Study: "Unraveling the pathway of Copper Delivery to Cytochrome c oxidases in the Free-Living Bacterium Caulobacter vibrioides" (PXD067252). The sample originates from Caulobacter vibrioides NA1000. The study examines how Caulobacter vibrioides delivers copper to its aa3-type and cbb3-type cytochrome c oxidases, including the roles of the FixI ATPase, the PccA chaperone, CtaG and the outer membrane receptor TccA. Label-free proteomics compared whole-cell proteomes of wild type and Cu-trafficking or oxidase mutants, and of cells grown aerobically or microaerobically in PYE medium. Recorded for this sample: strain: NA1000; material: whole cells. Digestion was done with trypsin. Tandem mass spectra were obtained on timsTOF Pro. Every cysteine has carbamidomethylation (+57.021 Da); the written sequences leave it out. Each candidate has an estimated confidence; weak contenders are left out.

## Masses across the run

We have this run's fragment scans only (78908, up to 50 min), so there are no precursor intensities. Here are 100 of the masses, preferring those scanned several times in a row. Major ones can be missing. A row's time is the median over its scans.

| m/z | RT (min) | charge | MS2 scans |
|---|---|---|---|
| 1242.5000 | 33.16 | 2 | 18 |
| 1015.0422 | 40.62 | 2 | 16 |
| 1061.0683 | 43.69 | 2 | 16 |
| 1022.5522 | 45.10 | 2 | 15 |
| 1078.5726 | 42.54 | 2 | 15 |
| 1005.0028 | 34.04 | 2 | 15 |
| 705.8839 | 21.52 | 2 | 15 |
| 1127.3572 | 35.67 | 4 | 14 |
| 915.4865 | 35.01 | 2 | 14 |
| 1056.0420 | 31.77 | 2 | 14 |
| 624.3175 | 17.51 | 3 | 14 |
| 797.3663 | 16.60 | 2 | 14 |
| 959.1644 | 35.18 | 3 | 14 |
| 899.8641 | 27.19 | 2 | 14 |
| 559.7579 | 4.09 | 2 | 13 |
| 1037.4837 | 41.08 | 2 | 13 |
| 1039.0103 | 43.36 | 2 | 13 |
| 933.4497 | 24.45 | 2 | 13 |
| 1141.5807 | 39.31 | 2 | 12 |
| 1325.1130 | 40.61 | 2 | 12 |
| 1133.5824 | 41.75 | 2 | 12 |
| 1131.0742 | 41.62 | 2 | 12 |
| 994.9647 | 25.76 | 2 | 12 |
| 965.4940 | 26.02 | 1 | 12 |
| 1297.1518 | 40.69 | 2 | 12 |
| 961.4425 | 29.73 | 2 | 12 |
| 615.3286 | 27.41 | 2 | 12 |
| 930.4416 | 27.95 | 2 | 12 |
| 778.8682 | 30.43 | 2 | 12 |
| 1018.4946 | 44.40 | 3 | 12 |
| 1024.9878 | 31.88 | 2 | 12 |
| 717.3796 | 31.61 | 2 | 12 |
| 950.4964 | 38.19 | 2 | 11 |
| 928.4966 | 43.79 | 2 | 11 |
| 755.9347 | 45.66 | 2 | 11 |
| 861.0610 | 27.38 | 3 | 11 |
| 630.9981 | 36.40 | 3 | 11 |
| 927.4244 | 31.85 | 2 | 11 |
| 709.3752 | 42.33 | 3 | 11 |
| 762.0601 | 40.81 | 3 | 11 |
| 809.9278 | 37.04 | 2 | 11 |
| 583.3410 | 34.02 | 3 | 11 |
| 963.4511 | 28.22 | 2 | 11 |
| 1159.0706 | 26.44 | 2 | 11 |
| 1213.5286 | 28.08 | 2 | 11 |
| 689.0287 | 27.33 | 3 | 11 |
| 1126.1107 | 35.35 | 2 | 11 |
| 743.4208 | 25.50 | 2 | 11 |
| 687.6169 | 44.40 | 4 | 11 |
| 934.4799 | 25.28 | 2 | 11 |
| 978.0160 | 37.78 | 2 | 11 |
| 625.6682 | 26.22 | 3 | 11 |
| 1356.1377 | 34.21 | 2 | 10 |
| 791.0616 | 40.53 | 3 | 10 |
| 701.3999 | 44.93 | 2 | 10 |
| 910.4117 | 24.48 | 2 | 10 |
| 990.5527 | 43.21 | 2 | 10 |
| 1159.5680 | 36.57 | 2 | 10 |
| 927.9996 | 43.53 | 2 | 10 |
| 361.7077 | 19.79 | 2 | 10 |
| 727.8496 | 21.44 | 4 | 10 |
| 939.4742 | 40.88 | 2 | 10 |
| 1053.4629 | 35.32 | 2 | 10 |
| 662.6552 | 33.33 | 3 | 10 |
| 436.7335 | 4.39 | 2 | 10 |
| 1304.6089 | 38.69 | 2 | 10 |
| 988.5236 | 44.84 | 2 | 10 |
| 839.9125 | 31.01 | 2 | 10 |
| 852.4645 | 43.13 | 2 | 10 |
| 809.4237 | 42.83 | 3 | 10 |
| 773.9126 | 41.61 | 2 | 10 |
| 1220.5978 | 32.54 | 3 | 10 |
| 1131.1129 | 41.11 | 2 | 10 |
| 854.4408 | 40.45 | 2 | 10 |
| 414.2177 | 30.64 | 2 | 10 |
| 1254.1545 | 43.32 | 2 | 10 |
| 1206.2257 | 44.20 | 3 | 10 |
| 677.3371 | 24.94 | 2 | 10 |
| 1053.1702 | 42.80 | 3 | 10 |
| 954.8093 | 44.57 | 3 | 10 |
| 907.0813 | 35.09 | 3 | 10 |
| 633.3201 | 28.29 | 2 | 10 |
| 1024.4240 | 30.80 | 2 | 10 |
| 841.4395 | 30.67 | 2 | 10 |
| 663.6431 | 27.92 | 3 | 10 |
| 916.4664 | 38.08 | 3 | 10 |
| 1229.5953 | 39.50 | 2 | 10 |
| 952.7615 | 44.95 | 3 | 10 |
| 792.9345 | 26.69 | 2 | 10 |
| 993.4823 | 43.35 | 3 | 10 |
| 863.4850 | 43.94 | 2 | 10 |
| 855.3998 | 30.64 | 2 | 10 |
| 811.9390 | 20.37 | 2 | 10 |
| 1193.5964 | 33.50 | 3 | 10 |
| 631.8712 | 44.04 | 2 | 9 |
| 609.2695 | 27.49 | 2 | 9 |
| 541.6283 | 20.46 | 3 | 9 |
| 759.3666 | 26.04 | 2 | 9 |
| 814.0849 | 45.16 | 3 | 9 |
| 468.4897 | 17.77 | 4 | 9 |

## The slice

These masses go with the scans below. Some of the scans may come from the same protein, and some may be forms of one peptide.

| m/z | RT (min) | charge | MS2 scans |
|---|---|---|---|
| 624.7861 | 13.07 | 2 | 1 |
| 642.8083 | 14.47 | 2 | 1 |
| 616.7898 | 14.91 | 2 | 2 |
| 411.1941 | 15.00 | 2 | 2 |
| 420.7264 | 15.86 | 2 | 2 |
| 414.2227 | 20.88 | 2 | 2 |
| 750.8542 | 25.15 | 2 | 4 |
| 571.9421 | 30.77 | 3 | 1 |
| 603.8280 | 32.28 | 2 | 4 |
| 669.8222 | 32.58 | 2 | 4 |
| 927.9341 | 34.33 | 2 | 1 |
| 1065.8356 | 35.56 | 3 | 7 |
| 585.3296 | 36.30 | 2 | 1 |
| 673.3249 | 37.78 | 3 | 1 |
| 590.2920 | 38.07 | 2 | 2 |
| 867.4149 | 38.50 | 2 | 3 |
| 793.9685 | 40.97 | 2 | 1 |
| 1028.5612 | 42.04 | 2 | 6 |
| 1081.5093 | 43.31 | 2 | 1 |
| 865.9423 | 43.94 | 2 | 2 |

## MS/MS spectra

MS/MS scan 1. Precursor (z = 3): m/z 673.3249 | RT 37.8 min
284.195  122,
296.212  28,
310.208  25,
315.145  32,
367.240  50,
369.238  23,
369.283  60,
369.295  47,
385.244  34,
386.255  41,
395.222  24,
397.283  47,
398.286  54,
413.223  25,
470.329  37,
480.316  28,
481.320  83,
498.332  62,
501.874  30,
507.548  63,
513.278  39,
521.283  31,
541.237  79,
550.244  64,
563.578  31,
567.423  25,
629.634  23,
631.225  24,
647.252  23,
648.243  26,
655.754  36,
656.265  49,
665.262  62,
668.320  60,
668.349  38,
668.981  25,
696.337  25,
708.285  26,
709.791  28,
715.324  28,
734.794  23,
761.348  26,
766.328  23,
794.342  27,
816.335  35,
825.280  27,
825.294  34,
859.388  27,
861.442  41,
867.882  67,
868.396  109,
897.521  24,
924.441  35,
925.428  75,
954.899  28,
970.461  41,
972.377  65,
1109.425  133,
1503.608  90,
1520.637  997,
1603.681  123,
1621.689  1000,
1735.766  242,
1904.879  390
Candidate sequences:
* LGLITPLSNHFCDTCNR (prob. 0.99)
Marked peaks: {"550.24": "y4", "665.26": "y5", "825.29": "y6", "972.38": "y7", "1109.43": "y8", "655.75": "y10++", "1520.64": "y12", "1621.69": "y13", "867.88": "y14++", "924.44": "y15++", "1904.88": "y16", "284.20": "b3", "397.28": "b4", "498.33": "b5", "647.25": "y5-H2O", "648.24": "y5-NH3", "1503.61": "y12-NH3", "1603.68": "y13-H2O", "859.39": "y14-NH3++", "480.32": "b5-H2O", "668.35": "b12-H2O++", "385.24": "internal GLIT"}

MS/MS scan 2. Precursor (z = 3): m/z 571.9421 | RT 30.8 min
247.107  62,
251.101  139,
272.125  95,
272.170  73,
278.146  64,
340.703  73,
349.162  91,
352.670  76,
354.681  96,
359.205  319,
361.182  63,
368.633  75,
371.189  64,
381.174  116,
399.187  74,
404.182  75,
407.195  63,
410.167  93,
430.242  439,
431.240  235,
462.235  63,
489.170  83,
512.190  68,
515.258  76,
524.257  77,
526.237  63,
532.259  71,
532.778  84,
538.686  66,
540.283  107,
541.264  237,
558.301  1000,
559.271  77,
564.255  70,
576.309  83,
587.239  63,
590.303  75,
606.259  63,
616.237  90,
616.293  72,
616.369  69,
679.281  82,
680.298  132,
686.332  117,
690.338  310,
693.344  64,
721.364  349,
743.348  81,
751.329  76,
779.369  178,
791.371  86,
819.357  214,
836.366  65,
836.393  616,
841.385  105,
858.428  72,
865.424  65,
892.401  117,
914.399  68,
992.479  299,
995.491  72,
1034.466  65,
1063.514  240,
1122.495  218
Candidate sequences:
* DVTTYAAGVDYQASPR (prob. 0.99)
Marked peaks: {"272.17": "y2", "359.21": "y3", "430.24": "y4", "558.30": "y5", "721.36": "y6", "361.18": "y6++", "836.39": "y7", "992.48": "y9", "1063.51": "y10", "532.26": "y10++", "779.37": "b8", "540.28": "y5-H2O", "352.67": "y6-NH3++", "819.36": "y7-NH3", "559.27": "y11-NH3++", "791.37": "y15-NH3++", "399.19": "b4-H2O", "272.13": "internal GVD", "407.20": "internal TYAA"}

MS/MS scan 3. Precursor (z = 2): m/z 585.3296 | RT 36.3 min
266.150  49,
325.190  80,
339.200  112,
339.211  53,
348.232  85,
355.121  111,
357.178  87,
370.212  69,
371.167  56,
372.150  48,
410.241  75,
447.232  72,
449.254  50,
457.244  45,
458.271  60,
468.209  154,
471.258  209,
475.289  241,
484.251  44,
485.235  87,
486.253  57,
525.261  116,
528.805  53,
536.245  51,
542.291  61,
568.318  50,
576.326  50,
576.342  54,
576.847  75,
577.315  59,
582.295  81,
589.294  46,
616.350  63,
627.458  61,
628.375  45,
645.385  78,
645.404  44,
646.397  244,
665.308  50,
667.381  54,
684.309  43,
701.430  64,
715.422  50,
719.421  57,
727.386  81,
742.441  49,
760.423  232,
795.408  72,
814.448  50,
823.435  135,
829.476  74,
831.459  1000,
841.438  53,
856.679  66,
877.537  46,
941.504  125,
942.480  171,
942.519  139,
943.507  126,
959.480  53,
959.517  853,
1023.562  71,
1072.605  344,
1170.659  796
Candidate sequences:
* PLQADGLQSLK (prob. 0.99)
Marked peaks: {"475.29": "y4", "645.39": "y6", "760.42": "y7", "831.46": "y8", "959.52": "y9", "1072.61": "y10", "339.20": "b3", "410.24": "b4", "525.26": "b5", "582.30": "b6", "823.44": "b8", "1023.56": "b10", "628.38": "y6-NH3", "941.50": "y9-H2O", "942.48": "y9-NH3", "471.26": "y9-H2O++", "576.33": "p-H2O++", "357.18": "internal ADGL", "372.15": "internal QADG"}

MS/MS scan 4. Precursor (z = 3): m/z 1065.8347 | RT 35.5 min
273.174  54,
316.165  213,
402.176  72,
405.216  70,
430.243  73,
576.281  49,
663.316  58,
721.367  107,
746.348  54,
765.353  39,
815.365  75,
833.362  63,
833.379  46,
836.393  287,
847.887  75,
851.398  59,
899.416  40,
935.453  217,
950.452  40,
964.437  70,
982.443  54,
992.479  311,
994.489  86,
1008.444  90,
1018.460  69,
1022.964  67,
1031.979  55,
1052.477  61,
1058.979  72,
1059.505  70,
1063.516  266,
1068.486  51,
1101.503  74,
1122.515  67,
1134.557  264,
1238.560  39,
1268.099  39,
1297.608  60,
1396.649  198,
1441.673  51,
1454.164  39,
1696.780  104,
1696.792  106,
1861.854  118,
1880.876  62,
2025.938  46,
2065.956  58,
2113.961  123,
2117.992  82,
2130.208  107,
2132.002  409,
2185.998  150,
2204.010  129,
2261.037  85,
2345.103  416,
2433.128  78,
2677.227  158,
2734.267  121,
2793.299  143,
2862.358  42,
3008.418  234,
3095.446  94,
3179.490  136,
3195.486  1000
Compared with scan 2, the neutral mass is about 1481.68 Da heavier. Recurring here: scan 2's y4, y6, y7, y9 and y10. Shifted by that mass: that scan's b8 to 2261.04 (b23 here).
Candidate sequences:
* VSFAGGGSTSPQDYKDVTTYAAGVDYQASPR (prob. 0.99)
Marked peaks: {"430.24": "y4", "721.37": "y6", "836.39": "y7", "935.45": "y8", "992.48": "y9", "1063.52": "y10", "1134.56": "y11", "1297.61": "y12", "2345.10": "y21", "2677.23": "y25", "2734.27": "y26", "2862.36": "y28", "405.22": "b4", "576.28": "b7", "663.32": "b8", "851.40": "b10", "1696.78": "b17", "899.42": "b18++", "2204.01": "b22", "2261.04": "b23", "994.49": "y18-NH3++", "316.17": "b3-H2O", "746.35": "b9-H2O", "833.38": "b10-H2O", "1880.88": "b19-H2O", "1022.96": "b20-NH3++", "2186.00": "b22-H2O", "1122.52": "b23-NH3++", "1454.16": "b29-NH3++", "3195.49": "p"}

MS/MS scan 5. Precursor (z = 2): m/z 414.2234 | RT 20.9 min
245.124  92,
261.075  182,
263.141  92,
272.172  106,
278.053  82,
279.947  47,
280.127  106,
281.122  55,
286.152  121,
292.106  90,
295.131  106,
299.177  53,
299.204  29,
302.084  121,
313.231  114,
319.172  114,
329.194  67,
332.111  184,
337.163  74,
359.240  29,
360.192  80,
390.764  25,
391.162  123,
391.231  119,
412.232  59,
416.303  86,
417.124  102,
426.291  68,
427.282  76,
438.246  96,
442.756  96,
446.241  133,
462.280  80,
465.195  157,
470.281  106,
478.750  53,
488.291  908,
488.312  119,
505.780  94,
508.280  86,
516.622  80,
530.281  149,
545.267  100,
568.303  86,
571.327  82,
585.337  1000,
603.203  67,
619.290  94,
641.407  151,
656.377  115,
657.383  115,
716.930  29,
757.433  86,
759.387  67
Candidate sequences:
* GNAPPPFK (prob. 0.99)
Marked peaks: {"391.23": "y3", "488.29": "y4", "585.34": "y5", "656.38": "y6", "568.30": "y5-NH3"}

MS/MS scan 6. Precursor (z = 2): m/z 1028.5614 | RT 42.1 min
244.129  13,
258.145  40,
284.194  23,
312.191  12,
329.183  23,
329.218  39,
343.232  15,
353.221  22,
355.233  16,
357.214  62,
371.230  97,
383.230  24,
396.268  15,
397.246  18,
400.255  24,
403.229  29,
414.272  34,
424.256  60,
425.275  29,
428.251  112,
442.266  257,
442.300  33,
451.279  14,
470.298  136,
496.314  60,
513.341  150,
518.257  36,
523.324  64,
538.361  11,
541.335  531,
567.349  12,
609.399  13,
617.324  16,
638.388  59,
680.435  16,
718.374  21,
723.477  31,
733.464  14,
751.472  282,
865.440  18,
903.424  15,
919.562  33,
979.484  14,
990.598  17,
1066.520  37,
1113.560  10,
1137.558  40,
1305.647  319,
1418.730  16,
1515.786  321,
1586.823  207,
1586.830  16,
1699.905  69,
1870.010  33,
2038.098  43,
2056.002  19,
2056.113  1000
Candidate sequences:
* VSGLLAPIPAASNFTVDGQAK (prob. 0.99)
Marked peaks: {"403.23": "y4", "518.26": "y5", "617.32": "y6", "718.37": "y7", "865.44": "y8", "979.48": "y9", "1066.52": "y10", "1137.56": "y11", "1305.65": "y13", "1418.73": "y14", "1515.79": "y15", "1586.82": "y16", "1699.91": "y17", "1870.01": "y19", "244.13": "b3", "357.21": "b4", "470.30": "b5", "541.34": "b6", "638.39": "b7", "751.47": "b8", "919.56": "b10", "990.60": "b11", "329.18": "y3-NH3", "523.32": "b6-H2O", "733.46": "b8-H2O", "329.22": "a4", "442.30": "a5", "513.34": "a6", "723.48": "a8", "2056.11": "p", "258.15": "internal SGL", "353.22": "internal IPAA", "355.23": "internal GLLA", "371.23": "internal SGLL"}

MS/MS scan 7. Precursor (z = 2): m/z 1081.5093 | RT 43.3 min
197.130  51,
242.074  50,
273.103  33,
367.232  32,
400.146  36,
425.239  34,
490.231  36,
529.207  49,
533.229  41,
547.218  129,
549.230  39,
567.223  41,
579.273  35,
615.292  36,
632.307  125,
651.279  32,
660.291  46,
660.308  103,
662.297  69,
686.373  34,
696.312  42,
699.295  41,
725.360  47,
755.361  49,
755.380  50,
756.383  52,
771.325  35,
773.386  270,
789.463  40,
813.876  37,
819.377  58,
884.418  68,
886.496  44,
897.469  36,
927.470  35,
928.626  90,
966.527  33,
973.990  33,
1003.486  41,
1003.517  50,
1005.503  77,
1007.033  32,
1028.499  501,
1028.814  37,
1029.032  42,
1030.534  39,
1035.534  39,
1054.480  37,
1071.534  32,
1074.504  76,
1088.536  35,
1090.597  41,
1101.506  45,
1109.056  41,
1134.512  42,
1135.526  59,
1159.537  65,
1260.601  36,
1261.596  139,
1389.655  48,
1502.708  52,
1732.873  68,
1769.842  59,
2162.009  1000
Candidate sequences:
* GCDITLIETMPLGEVDQDR (prob. 0.90)
Marked peaks: {"533.23": "y4", "632.31": "y5", "1028.50": "y9", "1159.54": "y10", "1260.60": "y11", "1389.66": "y12", "1502.71": "y13", "547.22": "b5", "660.31": "b6", "773.39": "b7", "1003.49": "b9", "1134.51": "b10", "529.21": "b5-H2O", "755.38": "b7-H2O", "884.42": "b8-H2O", "2162.01": "p"}

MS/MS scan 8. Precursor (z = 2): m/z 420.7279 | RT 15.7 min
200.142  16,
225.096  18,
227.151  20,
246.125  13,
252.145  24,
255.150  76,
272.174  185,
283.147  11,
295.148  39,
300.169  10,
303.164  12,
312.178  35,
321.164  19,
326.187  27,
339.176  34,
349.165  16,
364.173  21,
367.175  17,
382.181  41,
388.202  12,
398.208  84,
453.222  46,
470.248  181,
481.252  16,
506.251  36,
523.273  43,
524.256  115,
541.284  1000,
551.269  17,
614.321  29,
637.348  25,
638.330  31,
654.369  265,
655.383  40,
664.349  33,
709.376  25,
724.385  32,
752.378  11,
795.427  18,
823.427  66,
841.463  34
Candidate sequences:
* WIAASHR (prob. 0.99)
Marked peaks: {"312.18": "y2", "470.25": "y4", "541.28": "y5", "654.37": "y6", "300.17": "b2", "295.15": "y2-NH3", "382.18": "y3-NH3", "453.22": "y4-NH3", "523.27": "y5-H2O", "524.26": "y5-NH3", "637.35": "y6-NH3", "272.17": "a2", "367.18": "internal AASH"}

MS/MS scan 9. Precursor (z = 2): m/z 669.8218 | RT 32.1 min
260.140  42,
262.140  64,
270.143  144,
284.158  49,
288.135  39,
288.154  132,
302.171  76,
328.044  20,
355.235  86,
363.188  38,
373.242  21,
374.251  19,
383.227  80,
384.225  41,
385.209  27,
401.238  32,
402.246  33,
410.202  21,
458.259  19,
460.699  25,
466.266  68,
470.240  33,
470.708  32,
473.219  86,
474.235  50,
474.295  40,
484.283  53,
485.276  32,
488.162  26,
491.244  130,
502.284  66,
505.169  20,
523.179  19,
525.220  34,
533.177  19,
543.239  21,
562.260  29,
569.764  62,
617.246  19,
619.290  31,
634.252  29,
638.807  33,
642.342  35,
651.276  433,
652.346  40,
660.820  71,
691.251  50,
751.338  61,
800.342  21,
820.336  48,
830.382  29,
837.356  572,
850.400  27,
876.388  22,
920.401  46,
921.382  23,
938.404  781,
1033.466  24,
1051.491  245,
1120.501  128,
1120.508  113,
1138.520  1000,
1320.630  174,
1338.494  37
Candidate sequences:
* TVSLTWCQTDK (prob. 0.99)
Marked peaks: {"262.14": "y2", "363.19": "y3", "491.24": "y4", "651.28": "y5", "837.36": "y6", "938.40": "y7", "1051.49": "y8", "1138.52": "y9", "569.76": "y9++", "619.29": "y10++", "288.15": "b3", "401.24": "b4", "502.28": "b5", "634.25": "y5-NH3", "820.34": "y6-NH3", "920.40": "y7-H2O", "921.38": "y7-NH3", "460.70": "y7-H2O++", "1033.47": "y8-H2O", "1120.51": "y9-H2O", "270.14": "b3-H2O", "383.23": "b4-H2O", "484.28": "b5-H2O", "830.38": "b7-H2O", "373.24": "a4", "474.30": "a5", "660.82": "p-H2O++", "260.14": "internal TW-CO", "288.14": "internal TW", "302.17": "internal SLT", "505.17": "internal CQTD"}

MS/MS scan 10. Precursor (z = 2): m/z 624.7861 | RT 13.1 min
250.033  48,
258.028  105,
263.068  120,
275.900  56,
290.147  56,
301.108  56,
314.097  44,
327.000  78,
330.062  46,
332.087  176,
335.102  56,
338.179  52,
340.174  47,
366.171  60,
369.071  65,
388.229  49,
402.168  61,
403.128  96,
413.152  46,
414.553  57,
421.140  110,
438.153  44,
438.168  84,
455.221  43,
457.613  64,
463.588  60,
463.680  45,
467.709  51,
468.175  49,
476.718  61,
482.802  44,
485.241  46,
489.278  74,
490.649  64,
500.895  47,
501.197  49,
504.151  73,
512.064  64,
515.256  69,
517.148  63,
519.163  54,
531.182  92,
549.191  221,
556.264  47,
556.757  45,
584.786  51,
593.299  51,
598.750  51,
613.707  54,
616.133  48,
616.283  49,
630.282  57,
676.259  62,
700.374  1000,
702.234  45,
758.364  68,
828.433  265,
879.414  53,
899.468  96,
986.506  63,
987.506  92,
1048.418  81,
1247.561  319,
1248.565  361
Candidate sequences:
* M(ox)DSAQPNTAAAR (prob. 0.99)
Marked peaks: {"388.23": "y4", "489.28": "y5", "700.37": "y7", "828.43": "y8", "899.47": "y9", "986.51": "y10", "263.07": "b2", "421.14": "b4", "549.19": "b5", "485.24": "y10-NH3++", "332.09": "b3-H2O", "403.13": "b4-H2O", "531.18": "b5-H2O", "616.28": "p-NH3++", "1248.57": "p", "455.22": "internal PNTAA"}

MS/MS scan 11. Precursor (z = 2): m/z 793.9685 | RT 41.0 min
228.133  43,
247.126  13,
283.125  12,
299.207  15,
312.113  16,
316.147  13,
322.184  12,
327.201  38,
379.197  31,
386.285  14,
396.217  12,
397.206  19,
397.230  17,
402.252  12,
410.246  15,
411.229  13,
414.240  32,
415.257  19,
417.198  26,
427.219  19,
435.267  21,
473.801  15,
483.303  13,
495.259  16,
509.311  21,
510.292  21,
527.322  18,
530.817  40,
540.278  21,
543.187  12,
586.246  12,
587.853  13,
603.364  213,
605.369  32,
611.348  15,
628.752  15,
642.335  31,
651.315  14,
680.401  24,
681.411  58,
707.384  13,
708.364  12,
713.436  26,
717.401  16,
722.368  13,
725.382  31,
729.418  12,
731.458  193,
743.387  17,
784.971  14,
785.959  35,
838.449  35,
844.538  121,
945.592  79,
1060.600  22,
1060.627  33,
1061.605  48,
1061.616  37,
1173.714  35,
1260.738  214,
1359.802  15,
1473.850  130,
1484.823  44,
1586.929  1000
Candidate sequences:
* INVSLDTLKPALFR (prob. 0.99)
Marked peaks: {"322.18": "y2", "435.27": "y3", "603.36": "y5", "731.46": "y6", "844.54": "y7", "945.59": "y8", "1060.63": "y9", "530.82": "y9++", "1173.71": "y10", "1260.74": "y11", "1359.80": "y12", "680.40": "y12++", "1473.85": "y13", "228.13": "b2", "327.20": "b3", "414.24": "b4", "527.32": "b5", "642.34": "b6", "743.39": "b7", "396.22": "b4-H2O", "397.21": "b4-NH3", "509.31": "b5-H2O", "510.29": "b5-NH3", "725.38": "b7-H2O", "299.21": "a3", "784.97": "p-H2O++", "1586.93": "p", "417.20": "internal SLDT"}

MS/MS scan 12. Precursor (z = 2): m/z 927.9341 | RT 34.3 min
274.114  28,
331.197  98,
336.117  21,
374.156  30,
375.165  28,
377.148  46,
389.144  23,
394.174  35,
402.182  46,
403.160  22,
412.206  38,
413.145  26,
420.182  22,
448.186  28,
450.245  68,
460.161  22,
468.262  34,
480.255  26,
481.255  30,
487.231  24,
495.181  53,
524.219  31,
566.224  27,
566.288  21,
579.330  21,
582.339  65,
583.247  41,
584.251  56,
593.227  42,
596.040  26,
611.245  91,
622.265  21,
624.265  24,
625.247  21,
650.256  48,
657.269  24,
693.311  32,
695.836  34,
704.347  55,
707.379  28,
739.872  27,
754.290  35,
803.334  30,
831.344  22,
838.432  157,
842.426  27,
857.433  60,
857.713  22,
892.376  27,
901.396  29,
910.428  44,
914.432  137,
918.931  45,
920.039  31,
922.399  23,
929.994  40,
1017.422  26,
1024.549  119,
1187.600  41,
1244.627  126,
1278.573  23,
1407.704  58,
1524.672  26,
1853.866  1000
Candidate sequences:
* GDGFAYGYSVGAQ(deam)LHPSK (prob. 0.85)
Marked peaks: {"331.20": "y3", "468.26": "y4", "838.43": "y8", "1024.55": "y10", "1187.60": "y11", "1244.63": "y12", "1407.70": "y13", "704.35": "y13++", "739.87": "y14++", "377.15": "b4", "448.19": "b5", "611.25": "b6", "831.34": "b8", "1017.42": "b10", "1524.67": "b15", "450.25": "y4-H2O", "695.84": "y13-NH3++", "593.23": "b6-H2O", "650.26": "b7-H2O", "583.25": "a6", "803.33": "a8", "918.93": "p-H2O++"}

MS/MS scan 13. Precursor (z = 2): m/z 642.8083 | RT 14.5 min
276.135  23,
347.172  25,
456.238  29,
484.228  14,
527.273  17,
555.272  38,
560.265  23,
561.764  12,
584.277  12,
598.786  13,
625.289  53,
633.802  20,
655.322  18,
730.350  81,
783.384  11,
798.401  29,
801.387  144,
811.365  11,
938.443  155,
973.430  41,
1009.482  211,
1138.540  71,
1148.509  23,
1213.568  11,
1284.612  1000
Candidate sequences:
* FQAHASRPAGDGA (prob. 0.99)
Marked peaks: {"730.35": "y8", "801.39": "y9", "938.44": "y10", "1009.48": "y11", "276.14": "b2", "347.17": "b3", "484.23": "b4", "555.27": "b5", "798.40": "b7", "1138.54": "b11", "560.27": "y12-H2O++", "456.24": "a4", "527.27": "a5", "633.80": "p-H2O++", "1284.61": "p"}

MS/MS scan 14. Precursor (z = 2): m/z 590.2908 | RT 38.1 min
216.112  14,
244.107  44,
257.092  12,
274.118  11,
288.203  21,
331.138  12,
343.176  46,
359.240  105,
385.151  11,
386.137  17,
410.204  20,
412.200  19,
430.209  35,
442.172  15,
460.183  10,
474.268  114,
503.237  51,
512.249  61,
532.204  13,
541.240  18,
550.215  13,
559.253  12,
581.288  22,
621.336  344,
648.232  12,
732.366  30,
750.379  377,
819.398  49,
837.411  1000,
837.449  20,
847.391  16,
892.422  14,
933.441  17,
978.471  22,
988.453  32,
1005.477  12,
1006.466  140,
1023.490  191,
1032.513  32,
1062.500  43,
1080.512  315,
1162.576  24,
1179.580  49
Candidate sequences:
* VGWSEFDAIR (prob. 0.99)
Marked peaks: {"288.20": "y2", "359.24": "y3", "474.27": "y4", "621.34": "y5", "750.38": "y6", "837.41": "y7", "1023.49": "y8", "512.25": "y8++", "1080.51": "y9", "343.18": "b3", "430.21": "b4", "559.25": "b5", "1005.48": "b9", "732.37": "y6-H2O", "819.40": "y7-H2O", "410.20": "y7-H2O++", "1006.47": "y8-NH3", "1062.50": "y9-H2O", "412.20": "b4-H2O", "541.24": "b5-H2O", "581.29": "p-H2O++", "1179.58": "p", "216.11": "internal GW-CO", "244.11": "internal GW", "274.12": "internal WS", "331.14": "internal GWS", "460.18": "internal GWSE"}

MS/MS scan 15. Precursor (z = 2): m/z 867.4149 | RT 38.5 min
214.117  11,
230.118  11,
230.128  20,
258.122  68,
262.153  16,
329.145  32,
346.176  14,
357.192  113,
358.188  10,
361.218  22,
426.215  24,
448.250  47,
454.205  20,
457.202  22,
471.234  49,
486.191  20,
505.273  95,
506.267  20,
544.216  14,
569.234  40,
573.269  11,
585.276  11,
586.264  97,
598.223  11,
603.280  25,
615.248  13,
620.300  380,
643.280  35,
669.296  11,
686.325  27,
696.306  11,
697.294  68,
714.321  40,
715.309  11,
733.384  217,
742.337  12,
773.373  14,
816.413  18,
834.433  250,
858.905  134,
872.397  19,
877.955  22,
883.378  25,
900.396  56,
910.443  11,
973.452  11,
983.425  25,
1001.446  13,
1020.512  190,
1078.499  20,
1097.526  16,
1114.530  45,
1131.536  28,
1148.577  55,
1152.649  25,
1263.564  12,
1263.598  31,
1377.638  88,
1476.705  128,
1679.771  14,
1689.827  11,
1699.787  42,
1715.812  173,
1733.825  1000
Candidate sequences:
* WAVNDQWTLN(deam)GSVSR (prob. 0.99)
Marked peaks: {"262.15": "y2", "361.22": "y3", "448.25": "y4", "505.27": "y5", "620.30": "y6", "733.38": "y7", "834.43": "y8", "1020.51": "y9", "1148.58": "y10", "1263.60": "y11", "1377.64": "y12", "1476.71": "y13", "258.12": "b2", "357.19": "b3", "471.23": "b4", "586.26": "b5", "714.32": "b6", "900.40": "b7", "1001.45": "b8", "1114.53": "b9", "603.28": "y6-NH3", "358.19": "y7-H2O++", "816.41": "y8-H2O", "1131.54": "y10-NH3", "454.21": "b4-NH3", "569.23": "b5-NH3", "696.31": "b6-H2O", "697.29": "b6-NH3", "883.38": "b7-NH3", "230.13": "a2", "686.33": "a6", "973.45": "a8", "858.91": "p-NH3++", "1733.83": "p", "214.12": "internal VN", "329.15": "internal VND", "457.20": "internal VNDQ", "544.22": "internal NDQW"}

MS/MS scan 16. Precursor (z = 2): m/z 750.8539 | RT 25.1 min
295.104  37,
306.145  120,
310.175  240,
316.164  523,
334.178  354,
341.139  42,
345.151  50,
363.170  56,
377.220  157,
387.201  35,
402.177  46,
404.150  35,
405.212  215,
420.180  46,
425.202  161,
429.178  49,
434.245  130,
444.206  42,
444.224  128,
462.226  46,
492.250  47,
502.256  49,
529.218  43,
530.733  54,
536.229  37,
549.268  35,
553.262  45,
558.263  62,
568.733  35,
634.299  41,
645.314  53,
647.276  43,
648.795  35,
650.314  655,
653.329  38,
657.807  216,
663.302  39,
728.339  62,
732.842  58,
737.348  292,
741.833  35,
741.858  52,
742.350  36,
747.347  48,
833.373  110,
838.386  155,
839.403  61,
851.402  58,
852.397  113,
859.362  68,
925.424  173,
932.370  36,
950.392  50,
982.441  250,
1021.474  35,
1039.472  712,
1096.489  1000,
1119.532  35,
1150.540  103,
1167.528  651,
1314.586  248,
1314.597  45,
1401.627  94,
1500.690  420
Compared with scan 4, the neutral mass is about 1694.79 Da lighter. The peaks in common include that scan's b4, b8 and b10. Shifted by that mass: scan 4's y21 to 650.31 (y5 here), y25 to 982.44 (y9 here), y26 to 1039.47 (y10 here).
Candidate sequences:
* VSFAGGGSTSPQDYK (prob. 0.99)
Marked peaks: {"310.18": "y2", "425.20": "y3", "553.26": "y4", "650.31": "y5", "737.35": "y6", "838.39": "y7", "925.42": "y8", "982.44": "y9", "1039.47": "y10", "1096.49": "y11", "1167.53": "y12", "1314.60": "y13", "657.81": "y13++", "1401.63": "y14", "334.18": "b3", "405.21": "b4", "462.23": "b5", "663.30": "b8", "851.40": "b10", "536.23": "y4-NH3", "1021.47": "y10-H2O", "648.80": "y13-H2O++", "316.16": "b3-H2O", "387.20": "b4-H2O", "444.22": "b5-H2O", "558.26": "b7-H2O", "833.37": "b10-H2O", "377.22": "a4", "741.86": "p-H2O++", "742.35": "p-NH3++", "1500.69": "p", "306.15": "internal SFA"}

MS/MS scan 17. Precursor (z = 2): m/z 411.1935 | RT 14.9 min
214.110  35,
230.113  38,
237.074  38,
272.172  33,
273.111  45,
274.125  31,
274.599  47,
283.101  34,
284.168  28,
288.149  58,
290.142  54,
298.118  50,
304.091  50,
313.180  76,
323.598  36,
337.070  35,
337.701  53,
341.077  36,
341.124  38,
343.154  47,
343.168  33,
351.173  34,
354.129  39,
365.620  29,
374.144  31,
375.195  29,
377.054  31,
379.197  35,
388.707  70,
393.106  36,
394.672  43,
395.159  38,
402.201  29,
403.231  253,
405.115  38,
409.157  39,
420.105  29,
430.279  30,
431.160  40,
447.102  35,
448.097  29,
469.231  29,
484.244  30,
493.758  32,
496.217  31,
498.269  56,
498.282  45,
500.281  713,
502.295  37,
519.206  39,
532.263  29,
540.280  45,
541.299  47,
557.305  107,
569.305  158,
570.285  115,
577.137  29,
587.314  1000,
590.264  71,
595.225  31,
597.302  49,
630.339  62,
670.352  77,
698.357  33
Candidate sequences:
* SM(ox)SPIDR (prob. 0.95)
Marked peaks: {"290.14": "y2", "403.23": "y3", "500.28": "y4", "587.31": "y5", "569.31": "y5-H2O", "570.29": "y5-NH3", "670.35": "y6-CH4SO", "304.09": "b3-H2O", "379.20": "p-CH4SO++"}

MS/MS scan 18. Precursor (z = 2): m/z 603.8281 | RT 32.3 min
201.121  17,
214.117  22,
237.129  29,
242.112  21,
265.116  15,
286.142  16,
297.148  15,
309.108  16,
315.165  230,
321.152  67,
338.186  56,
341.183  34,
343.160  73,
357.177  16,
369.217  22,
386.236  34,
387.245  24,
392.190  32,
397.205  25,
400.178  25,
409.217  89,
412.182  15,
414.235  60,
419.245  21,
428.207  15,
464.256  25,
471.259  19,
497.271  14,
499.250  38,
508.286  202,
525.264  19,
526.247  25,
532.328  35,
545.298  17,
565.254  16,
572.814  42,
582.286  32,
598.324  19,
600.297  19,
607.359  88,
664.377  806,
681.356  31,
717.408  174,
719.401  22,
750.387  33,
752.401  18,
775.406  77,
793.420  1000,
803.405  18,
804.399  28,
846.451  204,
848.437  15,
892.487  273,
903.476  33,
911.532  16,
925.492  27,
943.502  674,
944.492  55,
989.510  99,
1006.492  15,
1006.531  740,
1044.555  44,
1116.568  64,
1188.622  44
Candidate sequences:
* TVNVEGVVAYR (prob. 0.99)
Marked peaks: {"338.19": "y2", "409.22": "y3", "508.29": "y4", "607.36": "y5", "664.38": "y6", "793.42": "y7", "892.49": "y8", "1006.53": "y9", "201.12": "b2", "315.17": "b3", "414.24": "b4", "600.30": "b6", "321.15": "y2-NH3", "392.19": "y3-NH3", "775.41": "y7-H2O", "989.51": "y9-NH3", "397.21": "b4-NH3", "525.26": "b5-H2O", "526.25": "b5-NH3", "582.29": "b6-H2O", "681.36": "b7-H2O", "386.24": "a4", "214.12": "internal VN", "286.14": "internal VEG", "343.16": "internal NVE"}
Probably mixed in: YTPEGGAIMLR, 2+, precursor 604.31. Ions: b2 265.12, y3 419.25, y4 532.33, y7 717.41, y8 846.45, y9 943.50, y10 1044.56

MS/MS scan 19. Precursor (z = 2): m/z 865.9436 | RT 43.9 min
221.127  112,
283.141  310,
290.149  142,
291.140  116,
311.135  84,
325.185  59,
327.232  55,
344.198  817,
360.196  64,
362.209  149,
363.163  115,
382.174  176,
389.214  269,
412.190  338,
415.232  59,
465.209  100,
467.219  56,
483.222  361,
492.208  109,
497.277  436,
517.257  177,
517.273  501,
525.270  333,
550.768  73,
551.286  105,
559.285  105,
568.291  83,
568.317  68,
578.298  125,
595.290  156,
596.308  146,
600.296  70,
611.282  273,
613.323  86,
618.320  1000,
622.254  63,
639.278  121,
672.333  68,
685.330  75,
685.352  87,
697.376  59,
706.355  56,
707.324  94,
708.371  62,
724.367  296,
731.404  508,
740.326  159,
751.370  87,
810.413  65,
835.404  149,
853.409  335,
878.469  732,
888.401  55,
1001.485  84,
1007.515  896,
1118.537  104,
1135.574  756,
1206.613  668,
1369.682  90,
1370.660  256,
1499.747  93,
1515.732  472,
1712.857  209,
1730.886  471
Candidate sequences:
* ITFYAQEFLTQVDR (prob. 0.99)
Marked peaks: {"290.15": "y2", "389.21": "y3", "517.27": "y4", "618.32": "y5", "731.40": "y6", "878.47": "y7", "1007.52": "y8", "1135.57": "y9", "568.29": "y9++", "1206.61": "y10", "1369.68": "y11", "362.21": "b3", "525.27": "b4", "596.31": "b5", "724.37": "b6", "853.41": "b7", "1118.54": "y9-NH3", "559.29": "y9-H2O++", "595.29": "y10-NH3++", "344.20": "b3-H2O", "578.30": "b5-H2O", "706.36": "b6-H2O", "835.40": "b7-H2O", "497.28": "a4", "568.32": "a5", "1730.89": "p", "363.16": "internal YAQ", "382.17": "internal FYA", "412.19": "internal TFY", "483.22": "internal TFYA", "492.21": "internal YAQE"}

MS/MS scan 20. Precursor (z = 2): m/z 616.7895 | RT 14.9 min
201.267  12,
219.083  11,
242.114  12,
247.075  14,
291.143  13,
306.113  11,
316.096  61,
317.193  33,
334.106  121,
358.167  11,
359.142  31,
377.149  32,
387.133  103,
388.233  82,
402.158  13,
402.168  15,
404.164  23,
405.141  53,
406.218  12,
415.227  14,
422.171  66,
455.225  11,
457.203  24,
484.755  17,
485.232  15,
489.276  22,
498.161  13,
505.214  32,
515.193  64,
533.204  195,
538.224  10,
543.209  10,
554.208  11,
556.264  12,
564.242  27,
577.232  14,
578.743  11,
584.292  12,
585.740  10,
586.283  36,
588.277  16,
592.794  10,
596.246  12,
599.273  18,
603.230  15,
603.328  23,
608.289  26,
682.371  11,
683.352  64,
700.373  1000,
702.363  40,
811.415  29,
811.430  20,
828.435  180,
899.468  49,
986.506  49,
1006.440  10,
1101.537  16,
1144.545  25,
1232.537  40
Compared with scan 10, this peptide measures about 15.99 Da lighter. Recurring here: scan 10's y4, y5, y7, y8, y9 and y10. Moved by the same mass: that scan's b2 to 247.08, b4 to 405.14, b5 to 533.20.
Candidate sequences:
* MDSAQPNTAAAR (prob. 0.99)
Marked peaks: {"317.19": "y3", "388.23": "y4", "489.28": "y5", "603.33": "y6", "700.37": "y7", "828.44": "y8", "899.47": "y9", "986.51": "y10", "1101.54": "y11", "247.08": "b2", "334.11": "b3", "405.14": "b4", "533.20": "b5", "586.28": "y6-NH3", "682.37": "y7-H2O", "683.35": "y7-NH3", "811.42": "y8-NH3", "484.76": "y10-H2O++", "485.23": "y10-NH3++", "316.10": "b3-H2O", "387.13": "b4-H2O", "515.19": "b5-H2O", "219.08": "a2", "306.11": "a3", "377.15": "a4", "455.23": "internal PNTAA"}

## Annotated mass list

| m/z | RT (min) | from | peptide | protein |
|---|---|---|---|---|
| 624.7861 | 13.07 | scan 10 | M(ox)DSAQPNTAAAR | DUF962 domain-containing protein (A0A0H3CEF9) |
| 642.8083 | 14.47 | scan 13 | FQAHASRPAGDGA | FAD assembly factor SdhE (A0A0H3CAN3) |
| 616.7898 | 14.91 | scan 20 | MDSAQPNTAAAR | DUF962 domain-containing protein (A0A0H3CEF9) |
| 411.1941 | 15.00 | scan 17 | SM(ox)SPIDR | GT1-family glycosyltransferase (A0A0H3C3T2) |
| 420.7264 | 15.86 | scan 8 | WIAASHR | GT1-family glycosyltransferase (A0A0H3C3T2) |
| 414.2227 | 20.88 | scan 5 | GNAPPPFK | GT1-family glycosyltransferase (A0A0H3C3T2) |
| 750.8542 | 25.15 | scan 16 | VSFAGGGSTSPQDYK | Long-chain fatty acid transport protein (A0A0H3CA13) |
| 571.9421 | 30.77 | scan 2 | DVTTYAAGVDYQASPR | Long-chain fatty acid transport protein (A0A0H3CA13) |
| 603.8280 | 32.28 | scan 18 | TVNVEGVVAYR | Long-chain fatty acid transport protein (A0A0H3CA13) |
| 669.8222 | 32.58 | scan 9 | TVSLTWCQTDK | GT1-family glycosyltransferase (A0A0H3C3T2) |
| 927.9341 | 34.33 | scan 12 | GDGFAYGYSVGAQ(deam)LHPSK | Long-chain fatty acid transport protein (A0A0H3CA13) |
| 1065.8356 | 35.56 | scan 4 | VSFAGGGSTSPQDYKDVTTYAAGVDYQASPR | Long-chain fatty acid transport protein (A0A0H3CA13) |
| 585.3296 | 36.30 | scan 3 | PLQADGLQSLK | Long-chain fatty acid transport protein (A0A0H3CA13) |
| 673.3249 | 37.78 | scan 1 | LGLITPLSNHFCDTCNR | moaA |
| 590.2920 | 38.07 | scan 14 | VGWSEFDAIR | Long-chain fatty acid transport protein (A0A0H3CA13) |
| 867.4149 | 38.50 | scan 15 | WAVNDQWTLN(deam)GSVSR | Long-chain fatty acid transport protein (A0A0H3CA13) |
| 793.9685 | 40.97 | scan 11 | INVSLDTLKPALFR | moaA |
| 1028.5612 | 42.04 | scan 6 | VSGLLAPIPAASNFTVDGQAK | Long-chain fatty acid transport protein (A0A0H3CA13) |
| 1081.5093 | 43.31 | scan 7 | GCDITLIETMPLGEVDQDR | moaA |
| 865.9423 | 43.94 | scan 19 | ITFYAQEFLTQVDR | GT1-family glycosyltransferase (A0A0H3C3T2) |

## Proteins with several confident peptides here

- Scans 1, 7 and 11: 3 peptides of GTP 3',8-cyclase (moaA, Q9AC48). These scans cover residues 139-152, 203-221 and 264-280 of its 349 residues.
- Scans 2, 3, 4, 6, 12, 14, 15, 16 and 18: 9 peptides of Long-chain fatty acid transport protein (CCNA_02179, A0A0H3CA13). These scans cover residues 163-173, 202-230, 252-272 and 285-340 of its 432 residues.
- Scans 5, 8, 9, 17 and 19: 5 peptides of GT1-family glycosyltransferase (CCNA_00469, A0A0H3C3T2). These scans cover residues 36-46, 60-73, 80-93 and 219-226 of its 407 residues.